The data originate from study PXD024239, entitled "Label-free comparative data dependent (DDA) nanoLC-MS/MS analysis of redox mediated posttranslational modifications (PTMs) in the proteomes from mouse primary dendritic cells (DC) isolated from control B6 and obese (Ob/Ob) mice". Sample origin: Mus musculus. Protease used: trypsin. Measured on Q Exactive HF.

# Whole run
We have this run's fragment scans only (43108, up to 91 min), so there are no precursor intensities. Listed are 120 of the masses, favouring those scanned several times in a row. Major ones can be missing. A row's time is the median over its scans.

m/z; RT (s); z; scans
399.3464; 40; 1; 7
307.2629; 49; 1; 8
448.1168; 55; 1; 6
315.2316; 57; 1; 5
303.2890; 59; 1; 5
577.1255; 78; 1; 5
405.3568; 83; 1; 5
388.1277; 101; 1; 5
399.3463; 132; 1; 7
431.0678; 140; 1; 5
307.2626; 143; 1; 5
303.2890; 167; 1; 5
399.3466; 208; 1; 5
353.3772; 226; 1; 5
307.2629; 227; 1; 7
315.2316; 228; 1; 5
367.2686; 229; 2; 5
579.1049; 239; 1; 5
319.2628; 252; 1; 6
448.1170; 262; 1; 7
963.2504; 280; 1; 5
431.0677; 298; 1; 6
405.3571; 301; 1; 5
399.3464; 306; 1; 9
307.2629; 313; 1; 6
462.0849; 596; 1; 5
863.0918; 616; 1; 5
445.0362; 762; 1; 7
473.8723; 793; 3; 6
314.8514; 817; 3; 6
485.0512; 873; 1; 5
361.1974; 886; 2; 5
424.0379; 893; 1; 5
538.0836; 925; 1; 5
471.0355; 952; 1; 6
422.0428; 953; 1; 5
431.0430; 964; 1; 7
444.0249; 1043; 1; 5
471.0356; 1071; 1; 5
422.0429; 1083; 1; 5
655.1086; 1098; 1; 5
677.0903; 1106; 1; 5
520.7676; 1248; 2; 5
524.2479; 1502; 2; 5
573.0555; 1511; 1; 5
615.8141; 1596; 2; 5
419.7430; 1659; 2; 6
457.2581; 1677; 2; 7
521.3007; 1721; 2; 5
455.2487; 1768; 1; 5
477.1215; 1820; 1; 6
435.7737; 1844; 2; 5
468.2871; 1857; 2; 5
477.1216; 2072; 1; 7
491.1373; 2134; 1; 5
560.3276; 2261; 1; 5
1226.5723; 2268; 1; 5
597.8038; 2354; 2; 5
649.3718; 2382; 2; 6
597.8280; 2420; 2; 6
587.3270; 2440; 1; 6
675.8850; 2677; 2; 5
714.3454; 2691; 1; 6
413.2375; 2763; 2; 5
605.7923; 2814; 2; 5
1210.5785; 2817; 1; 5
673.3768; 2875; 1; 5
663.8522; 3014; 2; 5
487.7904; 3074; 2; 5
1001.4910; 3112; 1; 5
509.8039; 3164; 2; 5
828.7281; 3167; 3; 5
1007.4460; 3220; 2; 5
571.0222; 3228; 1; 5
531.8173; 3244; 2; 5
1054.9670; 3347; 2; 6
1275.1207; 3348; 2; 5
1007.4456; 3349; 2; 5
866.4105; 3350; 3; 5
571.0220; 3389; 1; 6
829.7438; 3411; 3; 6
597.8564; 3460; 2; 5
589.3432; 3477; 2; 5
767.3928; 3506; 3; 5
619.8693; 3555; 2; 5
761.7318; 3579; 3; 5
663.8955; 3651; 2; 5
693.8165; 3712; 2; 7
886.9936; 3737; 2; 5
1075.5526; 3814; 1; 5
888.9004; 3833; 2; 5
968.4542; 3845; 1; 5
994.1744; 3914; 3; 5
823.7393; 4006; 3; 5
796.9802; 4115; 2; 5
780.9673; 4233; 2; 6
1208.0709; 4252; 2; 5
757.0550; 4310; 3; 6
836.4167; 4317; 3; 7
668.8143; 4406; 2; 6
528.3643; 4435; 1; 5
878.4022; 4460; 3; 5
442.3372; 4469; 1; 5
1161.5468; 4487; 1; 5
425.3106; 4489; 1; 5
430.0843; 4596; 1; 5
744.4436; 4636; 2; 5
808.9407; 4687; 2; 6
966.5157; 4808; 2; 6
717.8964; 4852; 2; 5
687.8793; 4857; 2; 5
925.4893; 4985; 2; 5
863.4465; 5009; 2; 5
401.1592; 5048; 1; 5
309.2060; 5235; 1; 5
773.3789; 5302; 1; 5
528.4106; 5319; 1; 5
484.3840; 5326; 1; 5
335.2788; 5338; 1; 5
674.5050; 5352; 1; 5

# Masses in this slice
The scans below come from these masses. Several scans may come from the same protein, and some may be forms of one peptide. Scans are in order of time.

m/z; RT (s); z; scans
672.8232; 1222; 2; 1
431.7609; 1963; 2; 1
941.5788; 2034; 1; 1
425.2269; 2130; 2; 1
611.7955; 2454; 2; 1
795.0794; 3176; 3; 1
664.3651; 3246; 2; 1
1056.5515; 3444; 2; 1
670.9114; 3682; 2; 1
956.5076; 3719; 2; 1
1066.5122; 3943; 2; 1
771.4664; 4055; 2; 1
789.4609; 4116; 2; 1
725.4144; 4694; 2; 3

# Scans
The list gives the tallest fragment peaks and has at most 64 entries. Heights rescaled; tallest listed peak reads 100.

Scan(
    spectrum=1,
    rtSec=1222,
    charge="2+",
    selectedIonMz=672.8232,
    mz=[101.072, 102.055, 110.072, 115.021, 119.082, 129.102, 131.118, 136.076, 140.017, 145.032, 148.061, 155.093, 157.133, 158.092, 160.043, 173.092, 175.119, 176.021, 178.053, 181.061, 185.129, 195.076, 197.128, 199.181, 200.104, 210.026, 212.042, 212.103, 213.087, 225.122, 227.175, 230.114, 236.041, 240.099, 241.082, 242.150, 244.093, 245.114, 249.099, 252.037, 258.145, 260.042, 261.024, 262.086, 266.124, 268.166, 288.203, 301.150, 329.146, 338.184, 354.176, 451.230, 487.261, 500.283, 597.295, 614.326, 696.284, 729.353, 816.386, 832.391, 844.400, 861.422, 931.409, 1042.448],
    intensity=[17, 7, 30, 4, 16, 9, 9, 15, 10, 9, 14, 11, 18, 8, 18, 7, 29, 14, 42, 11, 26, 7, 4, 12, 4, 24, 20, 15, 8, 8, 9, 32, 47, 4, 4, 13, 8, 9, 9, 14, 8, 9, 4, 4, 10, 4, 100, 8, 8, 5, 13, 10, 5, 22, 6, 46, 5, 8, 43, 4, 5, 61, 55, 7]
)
Best match: LATQDSDNPDLR, 0.99
From: AP-1 complex subunit beta-1 (Ap1b1, O35643) (or a close relative)
Matched peaks: 101.072: imm(Q), 157.133: a2, 158.092: y1-NH3, 175.119: y1, 185.129: b2, 268.166: b3-H2O, 288.203: y2, 301.150: int. ATQ, 500.283: y4, 597.295: y5-NH3, 614.326: y5, 729.353: y6, 816.386: y7, 931.409: y8, 1042.448: y9-NH3

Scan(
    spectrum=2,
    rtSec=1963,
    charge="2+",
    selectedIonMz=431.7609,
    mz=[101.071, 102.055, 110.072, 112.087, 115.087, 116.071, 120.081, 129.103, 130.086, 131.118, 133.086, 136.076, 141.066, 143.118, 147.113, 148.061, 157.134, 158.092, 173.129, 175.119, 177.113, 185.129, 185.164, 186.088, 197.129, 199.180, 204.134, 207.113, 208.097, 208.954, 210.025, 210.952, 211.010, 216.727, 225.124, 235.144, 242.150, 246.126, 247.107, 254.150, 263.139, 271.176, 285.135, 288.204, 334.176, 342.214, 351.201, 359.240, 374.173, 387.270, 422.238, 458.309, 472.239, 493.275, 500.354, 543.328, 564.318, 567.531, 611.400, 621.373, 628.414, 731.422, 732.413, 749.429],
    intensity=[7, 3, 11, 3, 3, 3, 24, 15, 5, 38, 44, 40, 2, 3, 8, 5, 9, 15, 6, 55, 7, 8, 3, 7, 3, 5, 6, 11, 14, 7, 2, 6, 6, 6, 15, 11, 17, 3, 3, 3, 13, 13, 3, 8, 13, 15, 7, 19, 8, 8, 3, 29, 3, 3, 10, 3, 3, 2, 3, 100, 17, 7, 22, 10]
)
Best match: LQYVALR, 0.99
From: AP-1 complex subunit beta-1 (Ap1b1, O35643)
Matched peaks: 101.071: imm(Q), 112.087: imm(R-NH3), 136.076: imm(Y), 157.134: int. AL-CO, 158.092: y1-NH3, 175.119: y1, 185.129: int. AL, 225.124: b2-NH3, 235.144: int. YV-CO, 242.150: b2, 263.139: int. YV, 271.176: y2-NH3, 288.204: y2, 334.176: int. YVA, 342.214: y3-NH3, 359.240: y3, 458.309: y4, 621.373: y5, 749.429: y6

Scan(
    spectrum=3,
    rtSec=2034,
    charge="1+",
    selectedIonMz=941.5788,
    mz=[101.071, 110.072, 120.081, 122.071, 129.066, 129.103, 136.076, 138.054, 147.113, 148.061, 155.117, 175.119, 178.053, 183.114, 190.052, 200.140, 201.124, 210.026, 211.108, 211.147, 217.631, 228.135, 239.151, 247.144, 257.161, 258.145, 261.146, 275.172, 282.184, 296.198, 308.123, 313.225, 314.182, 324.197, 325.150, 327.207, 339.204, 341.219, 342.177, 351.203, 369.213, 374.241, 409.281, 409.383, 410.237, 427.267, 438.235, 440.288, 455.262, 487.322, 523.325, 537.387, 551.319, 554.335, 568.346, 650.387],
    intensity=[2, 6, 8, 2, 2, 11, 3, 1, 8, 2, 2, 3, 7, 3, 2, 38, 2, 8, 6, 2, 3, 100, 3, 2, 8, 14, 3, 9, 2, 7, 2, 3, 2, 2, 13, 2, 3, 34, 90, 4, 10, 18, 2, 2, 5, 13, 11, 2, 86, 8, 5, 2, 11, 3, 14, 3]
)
Best match: NINLIVQK, 0.99
From: AP-1 complex subunit beta-1 (Ap1b1, O35643) (or a close relative)
Matched peaks: 101.071: imm(Q), 129.103: y1-H2O, 147.113: y1, 200.140: a2, 228.135: b2, 257.161: y2-H2O, 275.172: y2, 314.182: a3, 341.219: int. INL, 342.177: b3, 374.241: y3, 427.267: a4, 438.235: b4-NH3, 440.288: int. NLIV, 455.262: b4, 487.322: y4, 551.319: b5-NH3, 568.346: b5, 650.387: b6-NH3

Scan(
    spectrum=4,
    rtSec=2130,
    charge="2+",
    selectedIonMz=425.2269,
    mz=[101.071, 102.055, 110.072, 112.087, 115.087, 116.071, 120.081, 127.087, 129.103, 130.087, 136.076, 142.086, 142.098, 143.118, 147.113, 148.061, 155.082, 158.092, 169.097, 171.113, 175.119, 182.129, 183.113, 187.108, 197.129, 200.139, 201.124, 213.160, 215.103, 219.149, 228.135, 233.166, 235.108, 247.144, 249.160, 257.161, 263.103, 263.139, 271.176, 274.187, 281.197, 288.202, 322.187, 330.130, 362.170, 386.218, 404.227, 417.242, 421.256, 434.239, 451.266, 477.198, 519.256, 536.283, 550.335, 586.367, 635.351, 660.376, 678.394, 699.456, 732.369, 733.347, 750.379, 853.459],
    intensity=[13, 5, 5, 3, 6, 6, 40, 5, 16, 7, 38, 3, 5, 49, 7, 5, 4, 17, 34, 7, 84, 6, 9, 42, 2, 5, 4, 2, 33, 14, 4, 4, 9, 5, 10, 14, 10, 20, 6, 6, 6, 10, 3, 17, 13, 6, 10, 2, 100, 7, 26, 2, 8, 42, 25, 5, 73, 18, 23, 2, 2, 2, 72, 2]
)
Best match: VDVDFVR, 0.99
From: AP-1 complex subunit beta-1 (Ap1b1, O35643) (or a close relative)
Matched peaks: 112.087: imm(R-NH3), 120.081: imm(F), 158.092: y1-NH3, 175.119: y1, 187.108: a2, 215.103: b2, 219.149: int. FV-CO, 235.108: int. DF-CO, 247.144: int. FV, 257.161: y2-NH3, 263.103: int. DF, 274.187: y2, 330.130: int. DVD, 362.170: int. VDF, 404.227: y3-NH3, 421.256: y3, 477.198: int. DVDF, 519.256: y4-NH3, 536.283: y4, 635.351: y5, 732.369: y6-H2O, 733.347: y6-NH3, 750.379: y6

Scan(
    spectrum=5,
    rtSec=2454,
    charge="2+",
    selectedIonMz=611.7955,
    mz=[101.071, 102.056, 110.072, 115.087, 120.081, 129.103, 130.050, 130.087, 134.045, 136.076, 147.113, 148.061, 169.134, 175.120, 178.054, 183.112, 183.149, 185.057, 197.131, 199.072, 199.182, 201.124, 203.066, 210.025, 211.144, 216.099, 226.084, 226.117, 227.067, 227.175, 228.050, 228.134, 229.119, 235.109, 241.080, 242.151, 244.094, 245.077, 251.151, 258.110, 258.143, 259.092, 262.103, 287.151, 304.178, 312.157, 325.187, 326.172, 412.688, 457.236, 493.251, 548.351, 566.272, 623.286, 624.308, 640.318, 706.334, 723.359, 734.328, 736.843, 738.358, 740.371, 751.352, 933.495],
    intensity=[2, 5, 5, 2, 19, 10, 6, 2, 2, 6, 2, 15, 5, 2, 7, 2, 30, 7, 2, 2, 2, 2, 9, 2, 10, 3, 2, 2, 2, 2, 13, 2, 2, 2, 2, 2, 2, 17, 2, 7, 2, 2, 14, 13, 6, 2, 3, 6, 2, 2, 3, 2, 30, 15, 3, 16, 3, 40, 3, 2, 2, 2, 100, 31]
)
Best match: FRFDGQPINE, 0.99
From: Small ubiquitin-related modifier 3 (Sumo3, Q9Z172) (or a close relative)
Matched peaks: 101.071: imm(Q), 102.056: imm(E), 120.081: imm(F), 130.050: y1-H2O, 148.061: y1, 183.149: int. PI-CO, 211.144: int. PI, 226.117: int. QP, 228.134: int. IN, 244.094: y2-H2O, 245.077: y2-NH3, 262.103: y2, 287.151: b2-NH3, 304.178: b2, 325.187: int. PIN, 566.272: b4, 623.286: b5, 723.359: a6, 734.328: b6-NH3, 751.352: b6

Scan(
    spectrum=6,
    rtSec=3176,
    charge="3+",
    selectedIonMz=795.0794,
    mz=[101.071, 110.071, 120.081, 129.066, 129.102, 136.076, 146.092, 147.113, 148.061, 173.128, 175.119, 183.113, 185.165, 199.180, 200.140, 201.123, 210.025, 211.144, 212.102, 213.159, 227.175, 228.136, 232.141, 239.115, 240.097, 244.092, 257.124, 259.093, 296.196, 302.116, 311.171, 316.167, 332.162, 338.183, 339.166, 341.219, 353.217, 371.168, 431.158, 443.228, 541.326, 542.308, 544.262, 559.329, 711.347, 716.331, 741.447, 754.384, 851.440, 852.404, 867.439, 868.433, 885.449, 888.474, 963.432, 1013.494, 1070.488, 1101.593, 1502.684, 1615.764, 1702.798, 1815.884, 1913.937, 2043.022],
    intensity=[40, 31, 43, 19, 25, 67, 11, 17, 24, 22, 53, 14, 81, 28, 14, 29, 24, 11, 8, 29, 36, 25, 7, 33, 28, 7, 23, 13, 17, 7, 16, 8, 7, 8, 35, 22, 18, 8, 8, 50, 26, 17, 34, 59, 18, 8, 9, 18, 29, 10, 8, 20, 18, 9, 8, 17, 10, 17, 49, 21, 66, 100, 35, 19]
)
Best match: LVQQVLSLATQDSDNPDLRDR, 0.99
From: AP-1 complex subunit beta-1 (Ap1b1, O35643) (or a close relative)
Matched peaks: 101.071: imm(Q), 173.128: int. LS-CO, 175.119: y1, 183.113: int. LS-H2O, 185.165: a2, 200.140: int. VQ-CO, 201.123: int. LS, 212.102: int. NP, 213.159: b2, 228.136: int. VQ, 244.092: int. QD, 257.124: int. QQ, 341.219: b3, 443.228: y7 2+, 541.326: y4-H2O, 542.308: y4-NH3, 544.262: y9 2+, 559.329: y4, 716.331: y12 2+, 754.384: y6-NH3, 867.439: y7-H2O, 868.433: y7-NH3, 885.449: y7, 1013.494: y18-NH3 2+, 1070.488: y9-NH3, 1502.684: y13, 1615.764: y14, 1702.798: y15, 1815.884: y16, 2043.022: y18

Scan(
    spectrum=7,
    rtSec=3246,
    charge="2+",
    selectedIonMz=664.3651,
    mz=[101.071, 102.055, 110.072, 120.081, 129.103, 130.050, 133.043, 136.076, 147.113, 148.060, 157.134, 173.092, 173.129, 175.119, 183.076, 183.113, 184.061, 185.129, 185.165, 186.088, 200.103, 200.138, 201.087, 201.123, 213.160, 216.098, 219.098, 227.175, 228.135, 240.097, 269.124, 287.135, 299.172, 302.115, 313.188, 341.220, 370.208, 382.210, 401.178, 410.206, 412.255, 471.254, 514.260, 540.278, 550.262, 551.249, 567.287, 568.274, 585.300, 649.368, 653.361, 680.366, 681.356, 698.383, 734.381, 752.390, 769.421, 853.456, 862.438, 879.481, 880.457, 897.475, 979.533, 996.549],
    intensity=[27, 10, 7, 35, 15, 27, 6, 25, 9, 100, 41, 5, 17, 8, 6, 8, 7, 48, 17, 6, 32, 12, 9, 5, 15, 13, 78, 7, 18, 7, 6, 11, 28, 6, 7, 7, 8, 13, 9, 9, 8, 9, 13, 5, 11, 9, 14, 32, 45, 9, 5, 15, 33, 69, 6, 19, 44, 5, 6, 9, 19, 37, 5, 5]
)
Best match: LASQANIAQVLAE, 0.99
From: AP-1 complex subunit beta-1 (Ap1b1, O35643) (or a close relative)
Matched peaks: 101.071: imm(Q), 102.055: imm(E), 130.050: y1-H2O, 148.060: y1, 157.134: a2, 185.129: b2, 185.165: int. VL-CO, 186.088: int. AN, 200.103: int. QA, 200.138: int. NI-CO, 201.087: y2-H2O, 213.160: int. VL, 216.098: int. SQ, 219.098: y2, 228.135: int. NI, 269.124: int. ASQ-H2O, 287.135: int. ASQ, 299.172: int. ANI, 313.188: int. IAQ, 341.220: int. QVL, 370.208: int. ANIA, 382.210: b4-H2O, 401.178: int. SQAN, 412.255: int. IAQV, 471.254: b5, 567.287: b6-H2O, 568.274: b6-NH3, 585.300: b6, 681.356: b7-NH3, 698.383: b7, 752.390: b8-NH3, 769.421: b8, 880.457: b9-NH3, 897.475: b9, 996.549: b10

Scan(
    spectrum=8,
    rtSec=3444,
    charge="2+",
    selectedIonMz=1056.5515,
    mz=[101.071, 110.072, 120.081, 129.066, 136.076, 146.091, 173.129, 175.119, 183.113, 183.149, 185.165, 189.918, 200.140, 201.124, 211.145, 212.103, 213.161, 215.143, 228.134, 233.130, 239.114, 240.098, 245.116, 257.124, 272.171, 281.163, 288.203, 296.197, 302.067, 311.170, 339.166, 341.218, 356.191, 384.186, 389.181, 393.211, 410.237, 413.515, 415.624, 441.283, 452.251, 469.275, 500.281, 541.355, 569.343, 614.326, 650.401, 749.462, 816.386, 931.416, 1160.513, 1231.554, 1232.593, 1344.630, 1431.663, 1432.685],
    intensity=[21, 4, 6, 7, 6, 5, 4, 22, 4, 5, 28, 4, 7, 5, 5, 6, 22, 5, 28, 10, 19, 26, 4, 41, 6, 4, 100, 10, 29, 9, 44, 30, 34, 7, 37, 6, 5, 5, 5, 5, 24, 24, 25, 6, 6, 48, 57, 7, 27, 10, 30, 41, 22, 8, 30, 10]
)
Compared with scan 6, this peptide measures about 271.13 Da lighter. Shared peaks include that scan's b2, b3 and y1. Shifted by that mass: that scan's y4 to 288.203 (y2 here), y7 to 614.326 (y5 here), y13 to 1231.554 (y11 here), y14 to 1344.630 (y12 here), y15 to 1431.663 (y13 here).
Best match: LVQQVLSLATQDSDNPDLR, 0.99
From: AP-1 complex subunit beta-1 (Ap1b1, O35643) (or a close relative)
Matched peaks: 101.071: imm(Q), 173.129: int. LS-CO, 175.119: y1, 183.113: int. LS-H2O, 185.165: a2, 200.140: int. VQ-CO, 201.124: int. LS, 212.103: int. NP, 213.161: b2, 228.134: int. VQ, 257.124: int. QQ, 288.203: y2, 341.218: b3, 356.191: int. VQQ, 441.283: a4, 452.251: b4-NH3, 469.275: b4, 500.281: y4, 614.326: y5, 816.386: y7, 931.416: y8, 1160.513: y10, 1231.554: y11, 1344.630: y12, 1431.663: y13

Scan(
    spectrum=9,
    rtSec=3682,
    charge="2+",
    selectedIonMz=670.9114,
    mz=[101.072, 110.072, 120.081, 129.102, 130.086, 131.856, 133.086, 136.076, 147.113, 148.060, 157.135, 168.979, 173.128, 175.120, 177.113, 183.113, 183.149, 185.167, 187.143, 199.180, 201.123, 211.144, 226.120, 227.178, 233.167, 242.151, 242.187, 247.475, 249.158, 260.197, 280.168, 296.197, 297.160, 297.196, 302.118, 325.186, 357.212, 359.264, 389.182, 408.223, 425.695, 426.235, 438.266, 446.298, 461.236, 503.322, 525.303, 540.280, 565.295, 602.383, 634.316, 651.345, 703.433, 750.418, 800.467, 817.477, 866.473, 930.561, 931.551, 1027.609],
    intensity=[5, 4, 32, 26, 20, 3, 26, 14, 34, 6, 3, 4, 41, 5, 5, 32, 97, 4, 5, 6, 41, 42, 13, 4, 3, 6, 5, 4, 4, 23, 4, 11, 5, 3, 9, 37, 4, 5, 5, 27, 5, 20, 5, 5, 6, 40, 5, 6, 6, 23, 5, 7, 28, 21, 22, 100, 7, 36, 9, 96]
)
Best match: ISLPLNTVGSVLK, 0.99
From: AP-1 complex subunit beta-1 (Ap1b1, O35643)
Matched peaks: 129.102: y1-H2O, 130.086: y1-NH3, 147.113: y1, 173.128: a2, 183.113: b2-H2O, 183.149: int. LP-CO, 201.123: b2, 211.144: int. LP, 242.187: y2-H2O, 260.197: y2, 296.197: b3-H2O, 325.186: int. PLN, 357.212: int. GSVL, 359.264: y3, 426.235: int. PLNT, 446.298: y4, 503.322: y5, 525.303: int. PLNTV, 602.383: y6, 703.433: y7, 817.477: y8, 930.561: y9, 1027.609: y10

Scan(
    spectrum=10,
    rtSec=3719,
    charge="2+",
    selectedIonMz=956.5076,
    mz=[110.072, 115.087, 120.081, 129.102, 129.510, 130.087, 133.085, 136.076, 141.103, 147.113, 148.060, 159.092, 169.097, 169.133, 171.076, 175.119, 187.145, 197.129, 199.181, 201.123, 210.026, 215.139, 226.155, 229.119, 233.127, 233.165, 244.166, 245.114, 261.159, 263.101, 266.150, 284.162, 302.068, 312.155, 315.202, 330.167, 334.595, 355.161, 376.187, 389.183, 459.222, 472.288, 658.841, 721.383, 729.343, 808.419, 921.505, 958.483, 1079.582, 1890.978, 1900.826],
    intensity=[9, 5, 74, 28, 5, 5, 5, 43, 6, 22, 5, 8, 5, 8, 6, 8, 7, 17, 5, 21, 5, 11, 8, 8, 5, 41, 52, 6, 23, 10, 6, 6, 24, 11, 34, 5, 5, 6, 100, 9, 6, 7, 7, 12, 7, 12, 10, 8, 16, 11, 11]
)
Best match: LFDLTSGVGTLSGSYVAPK, 0.99
From: AP-1 complex subunit beta-1 (Ap1b1, O35643)
Matched peaks: 120.081: imm(F), 129.102: y1-H2O, 130.087: y1-NH3, 136.076: imm(Y), 141.103: int. AP-CO, 147.113: y1, 169.097: int. AP, 187.145: int. LT-CO, 197.129: int. LT-H2O, 201.123: int. LS, 215.139: int. LT, 226.155: y2-H2O, 229.119: int. DL, 233.165: a2, 244.166: y2, 261.159: b2, 263.101: int. FD, 312.155: int. DLT-H2O, 315.202: y3, 330.167: int. DLT, 376.187: b3, 721.383: y7, 808.419: y8, 921.505: y9, 1079.582: y11

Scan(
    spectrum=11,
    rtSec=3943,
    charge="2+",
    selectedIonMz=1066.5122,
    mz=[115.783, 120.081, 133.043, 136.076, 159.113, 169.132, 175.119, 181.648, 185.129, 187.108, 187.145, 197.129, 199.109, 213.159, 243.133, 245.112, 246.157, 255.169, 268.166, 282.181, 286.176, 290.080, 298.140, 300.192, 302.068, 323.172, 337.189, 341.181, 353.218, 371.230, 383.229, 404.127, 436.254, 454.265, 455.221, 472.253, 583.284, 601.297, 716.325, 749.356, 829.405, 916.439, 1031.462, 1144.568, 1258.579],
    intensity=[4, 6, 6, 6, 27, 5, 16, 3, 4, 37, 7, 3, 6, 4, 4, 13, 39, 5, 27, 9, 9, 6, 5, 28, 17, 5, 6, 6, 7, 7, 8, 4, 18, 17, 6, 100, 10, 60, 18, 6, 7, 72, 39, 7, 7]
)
Best match: SVIATLC(cam)ENLDSLDEPEAR, 0.99
From: AP-1 complex subunit beta-1 (Ap1b1, O35643)
Matched peaks: 133.043: imm(C(cam)), 159.113: a2, 175.119: y1, 185.129: int. IA, 187.108: b2, 213.159: int. VI, 246.157: y2, 268.166: int. IAT-H2O, 282.181: b3-H2O, 286.176: int. IAT, 290.080: int. C(cam)E, 298.140: int. PEA, 300.192: b3, 353.218: b4-H2O, 371.230: b4, 404.127: int. C(cam)EN, 454.265: b5-H2O, 455.221: y4-NH3, 472.253: y4, 583.284: y5-H2O, 601.297: y5, 716.325: y6, 829.405: y7, 916.439: y8, 1031.462: y9, 1258.579: y11

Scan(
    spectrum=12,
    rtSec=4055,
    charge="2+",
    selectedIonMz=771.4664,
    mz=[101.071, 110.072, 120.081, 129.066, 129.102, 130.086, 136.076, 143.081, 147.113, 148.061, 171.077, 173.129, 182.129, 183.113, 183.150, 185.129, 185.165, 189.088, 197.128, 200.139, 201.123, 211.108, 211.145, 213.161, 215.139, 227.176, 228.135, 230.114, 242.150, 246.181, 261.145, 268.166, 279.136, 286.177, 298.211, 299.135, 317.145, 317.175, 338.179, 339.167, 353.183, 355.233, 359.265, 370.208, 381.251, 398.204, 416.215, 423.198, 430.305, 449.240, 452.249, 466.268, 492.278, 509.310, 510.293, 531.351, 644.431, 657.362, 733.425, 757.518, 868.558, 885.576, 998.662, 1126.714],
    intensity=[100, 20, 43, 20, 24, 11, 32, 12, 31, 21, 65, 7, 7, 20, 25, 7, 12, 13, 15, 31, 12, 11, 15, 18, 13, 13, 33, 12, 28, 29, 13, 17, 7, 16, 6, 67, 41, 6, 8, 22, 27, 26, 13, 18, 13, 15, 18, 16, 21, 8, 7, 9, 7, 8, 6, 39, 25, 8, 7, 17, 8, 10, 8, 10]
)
Best match: STQVQLQLLTAIVK, 0.99
From: AP-1 complex subunit beta-1 (Ap1b1, O35643)
Matched peaks: 101.071: imm(Q), 129.102: y1-H2O, 130.086: y1-NH3, 147.113: y1, 171.077: b2-H2O, 189.088: b2, 246.181: y2, 268.166: int. LTA-H2O, 286.177: int. LTA, 299.135: b3-H2O, 317.145: b3, 355.233: int. LQL, 359.265: y3, 370.208: int. QLQ, 398.204: b4-H2O, 416.215: b4, 430.305: y4, 531.351: y5, 644.431: y6, 657.362: b6, 757.518: y7, 868.558: y8-NH3, 885.576: y8, 998.662: y9, 1126.714: y10

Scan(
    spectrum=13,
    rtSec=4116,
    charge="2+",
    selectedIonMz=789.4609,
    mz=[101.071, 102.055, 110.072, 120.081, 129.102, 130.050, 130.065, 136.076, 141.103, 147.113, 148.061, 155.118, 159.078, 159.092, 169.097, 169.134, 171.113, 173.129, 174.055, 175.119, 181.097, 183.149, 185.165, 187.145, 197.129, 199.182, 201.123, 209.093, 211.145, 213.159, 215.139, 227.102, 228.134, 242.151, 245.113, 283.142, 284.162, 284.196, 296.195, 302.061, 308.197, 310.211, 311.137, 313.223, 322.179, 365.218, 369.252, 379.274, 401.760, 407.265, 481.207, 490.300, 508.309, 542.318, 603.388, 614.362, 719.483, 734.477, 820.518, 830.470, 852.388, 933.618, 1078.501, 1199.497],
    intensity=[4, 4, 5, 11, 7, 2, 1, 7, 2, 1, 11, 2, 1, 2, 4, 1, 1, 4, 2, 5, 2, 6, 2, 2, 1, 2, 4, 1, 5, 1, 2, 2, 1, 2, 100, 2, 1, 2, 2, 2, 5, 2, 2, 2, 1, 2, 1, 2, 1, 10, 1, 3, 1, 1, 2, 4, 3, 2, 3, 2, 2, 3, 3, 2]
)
Best match: KLAPPLVTLLSAEPE, 0.85
From: AP-1 complex subunit beta-1 (Ap1b1, O35643)
Matched peaks: 102.055: imm(E), 130.050: y1-H2O, 141.103: int. AP-CO, 148.061: y1, 159.078: int. SA, 169.097: int. AP, 173.129: int. VT-CO, 183.149: int. PL-CO, 185.165: int. LV-CO, 187.145: int. TL-CO, 197.129: int. TL-H2O, 201.123: int. VT, 211.145: int. PL, 213.159: int. LV, 215.139: int. TL, 227.102: y2-H2O, 245.113: y2, 296.195: b3-NH3, 308.197: int. PPL, 310.211: int. PLV, 313.223: b3, 401.760: b8-H2O 2+, 407.265: int. PPLV, 490.300: b5-NH3, 603.388: b6-NH3, 719.483: b7, 933.618: b9

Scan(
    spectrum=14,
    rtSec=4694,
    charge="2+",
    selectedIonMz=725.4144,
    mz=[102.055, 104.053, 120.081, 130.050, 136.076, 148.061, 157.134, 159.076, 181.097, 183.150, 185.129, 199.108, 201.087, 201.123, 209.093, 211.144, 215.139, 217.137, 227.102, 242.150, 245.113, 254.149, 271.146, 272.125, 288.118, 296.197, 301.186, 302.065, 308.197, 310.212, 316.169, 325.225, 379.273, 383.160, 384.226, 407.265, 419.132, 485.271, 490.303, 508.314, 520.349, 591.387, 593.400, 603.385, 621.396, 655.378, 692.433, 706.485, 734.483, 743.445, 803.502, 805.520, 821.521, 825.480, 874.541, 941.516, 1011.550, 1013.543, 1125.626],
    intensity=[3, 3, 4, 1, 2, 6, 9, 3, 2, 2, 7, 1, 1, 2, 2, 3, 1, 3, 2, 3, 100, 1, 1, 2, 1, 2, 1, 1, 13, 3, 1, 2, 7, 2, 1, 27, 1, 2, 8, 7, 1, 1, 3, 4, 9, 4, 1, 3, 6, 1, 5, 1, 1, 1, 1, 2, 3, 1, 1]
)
Relative to scan 13, this peptide measures about 128.09 Da lighter. The peaks in common include that scan's y1 and y2. Shifted by that mass: that scan's b3 to 185.129 (b2 here), b7 to 591.387 (b6 here), b9 to 805.520 (b8 here).
Best match: LAPPLVTLLSAEPE, 0.85
From: AP-1 complex subunit beta-1 (Ap1b1, O35643)
Matched peaks: 102.055: imm(E), 130.050: y1-H2O, 148.061: y1, 157.134: a2, 159.076: int. SA, 183.150: int. PL-CO, 185.129: b2, 201.087: int. AE, 201.123: int. VT, 211.144: int. PL, 215.139: int. TL, 227.102: y2-H2O, 245.113: y2, 288.118: int. SAE, 308.197: int. PPL, 310.212: int. PLV, 407.265: int. PPLV, 508.314: int. PPLVT, 591.387: b6, 621.396: int. PPLVTL, 692.433: b7, 805.520: b8

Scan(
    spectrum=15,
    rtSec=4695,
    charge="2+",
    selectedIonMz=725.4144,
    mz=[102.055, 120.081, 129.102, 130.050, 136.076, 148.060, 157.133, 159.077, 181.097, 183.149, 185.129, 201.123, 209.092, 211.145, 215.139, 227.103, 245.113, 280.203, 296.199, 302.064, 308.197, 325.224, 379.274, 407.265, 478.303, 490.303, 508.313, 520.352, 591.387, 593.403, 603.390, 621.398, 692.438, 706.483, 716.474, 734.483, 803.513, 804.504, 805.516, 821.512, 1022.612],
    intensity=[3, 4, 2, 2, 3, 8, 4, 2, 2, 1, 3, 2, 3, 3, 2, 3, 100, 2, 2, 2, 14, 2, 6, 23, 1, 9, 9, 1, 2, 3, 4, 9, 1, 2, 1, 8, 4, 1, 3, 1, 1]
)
The same precursor as scan 14 and at about the same time. Shared peaks include scan 14's b2, b6, b7, b8, y1 and y2.
Best match: LAPPLVTLLSAEPE, 0.85
From: AP-1 complex subunit beta-1 (Ap1b1, O35643)
Matched peaks: 102.055: imm(E), 130.050: y1-H2O, 148.060: y1, 157.133: a2, 159.077: int. SA, 183.149: int. PL-CO, 185.129: b2, 201.123: int. VT, 211.145: int. PL, 215.139: int. TL, 227.103: y2-H2O, 245.113: y2, 308.197: int. PPL, 407.265: int. PPLV, 508.313: int. PPLVT, 591.387: b6, 621.398: int. PPLVTL, 692.438: b7, 805.516: b8

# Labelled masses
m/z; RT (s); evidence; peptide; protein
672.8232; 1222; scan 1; LATQDSDNPDLR; Ap1b1 (or a close relative)
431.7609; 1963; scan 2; LQYVALR; Ap1b1
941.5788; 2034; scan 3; NINLIVQK; Ap1b1 (or a close relative)
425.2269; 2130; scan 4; VDVDFVR; Ap1b1 (or a close relative)
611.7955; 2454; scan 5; FRFDGQPINE; Sumo3 (or a close relative)
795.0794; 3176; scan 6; LVQQVLSLATQDSDNPDLRDR; Ap1b1 (or a close relative)
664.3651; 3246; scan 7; LASQANIAQVLAE; Ap1b1 (or a close relative)
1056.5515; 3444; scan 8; LVQQVLSLATQDSDNPDLR; Ap1b1 (or a close relative)
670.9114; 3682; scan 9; ISLPLNTVGSVLK; Ap1b1
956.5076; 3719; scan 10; LFDLTSGVGTLSGSYVAPK; Ap1b1
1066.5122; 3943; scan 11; SVIATLC(cam)ENLDSLDEPEAR; Ap1b1
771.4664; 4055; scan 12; STQVQLQLLTAIVK; Ap1b1
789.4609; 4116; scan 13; KLAPPLVTLLSAEPE; Ap1b1
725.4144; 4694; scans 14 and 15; LAPPLVTLLSAEPE; Ap1b1

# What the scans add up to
- Scans 1, 2, 3, 4, 6, 7, 8, 9, 10, 11, 12, 13, 14 and 15: 13 peptides of AP-1 complex subunit beta-1 (Ap1b1, O35643). These scans cover residues 283-312, 345-357, 365-371, 427-445, 477-490, 502-522, 699-717 and 790-802 of its 943 residues. 6 of the peptides could also come from a close relative.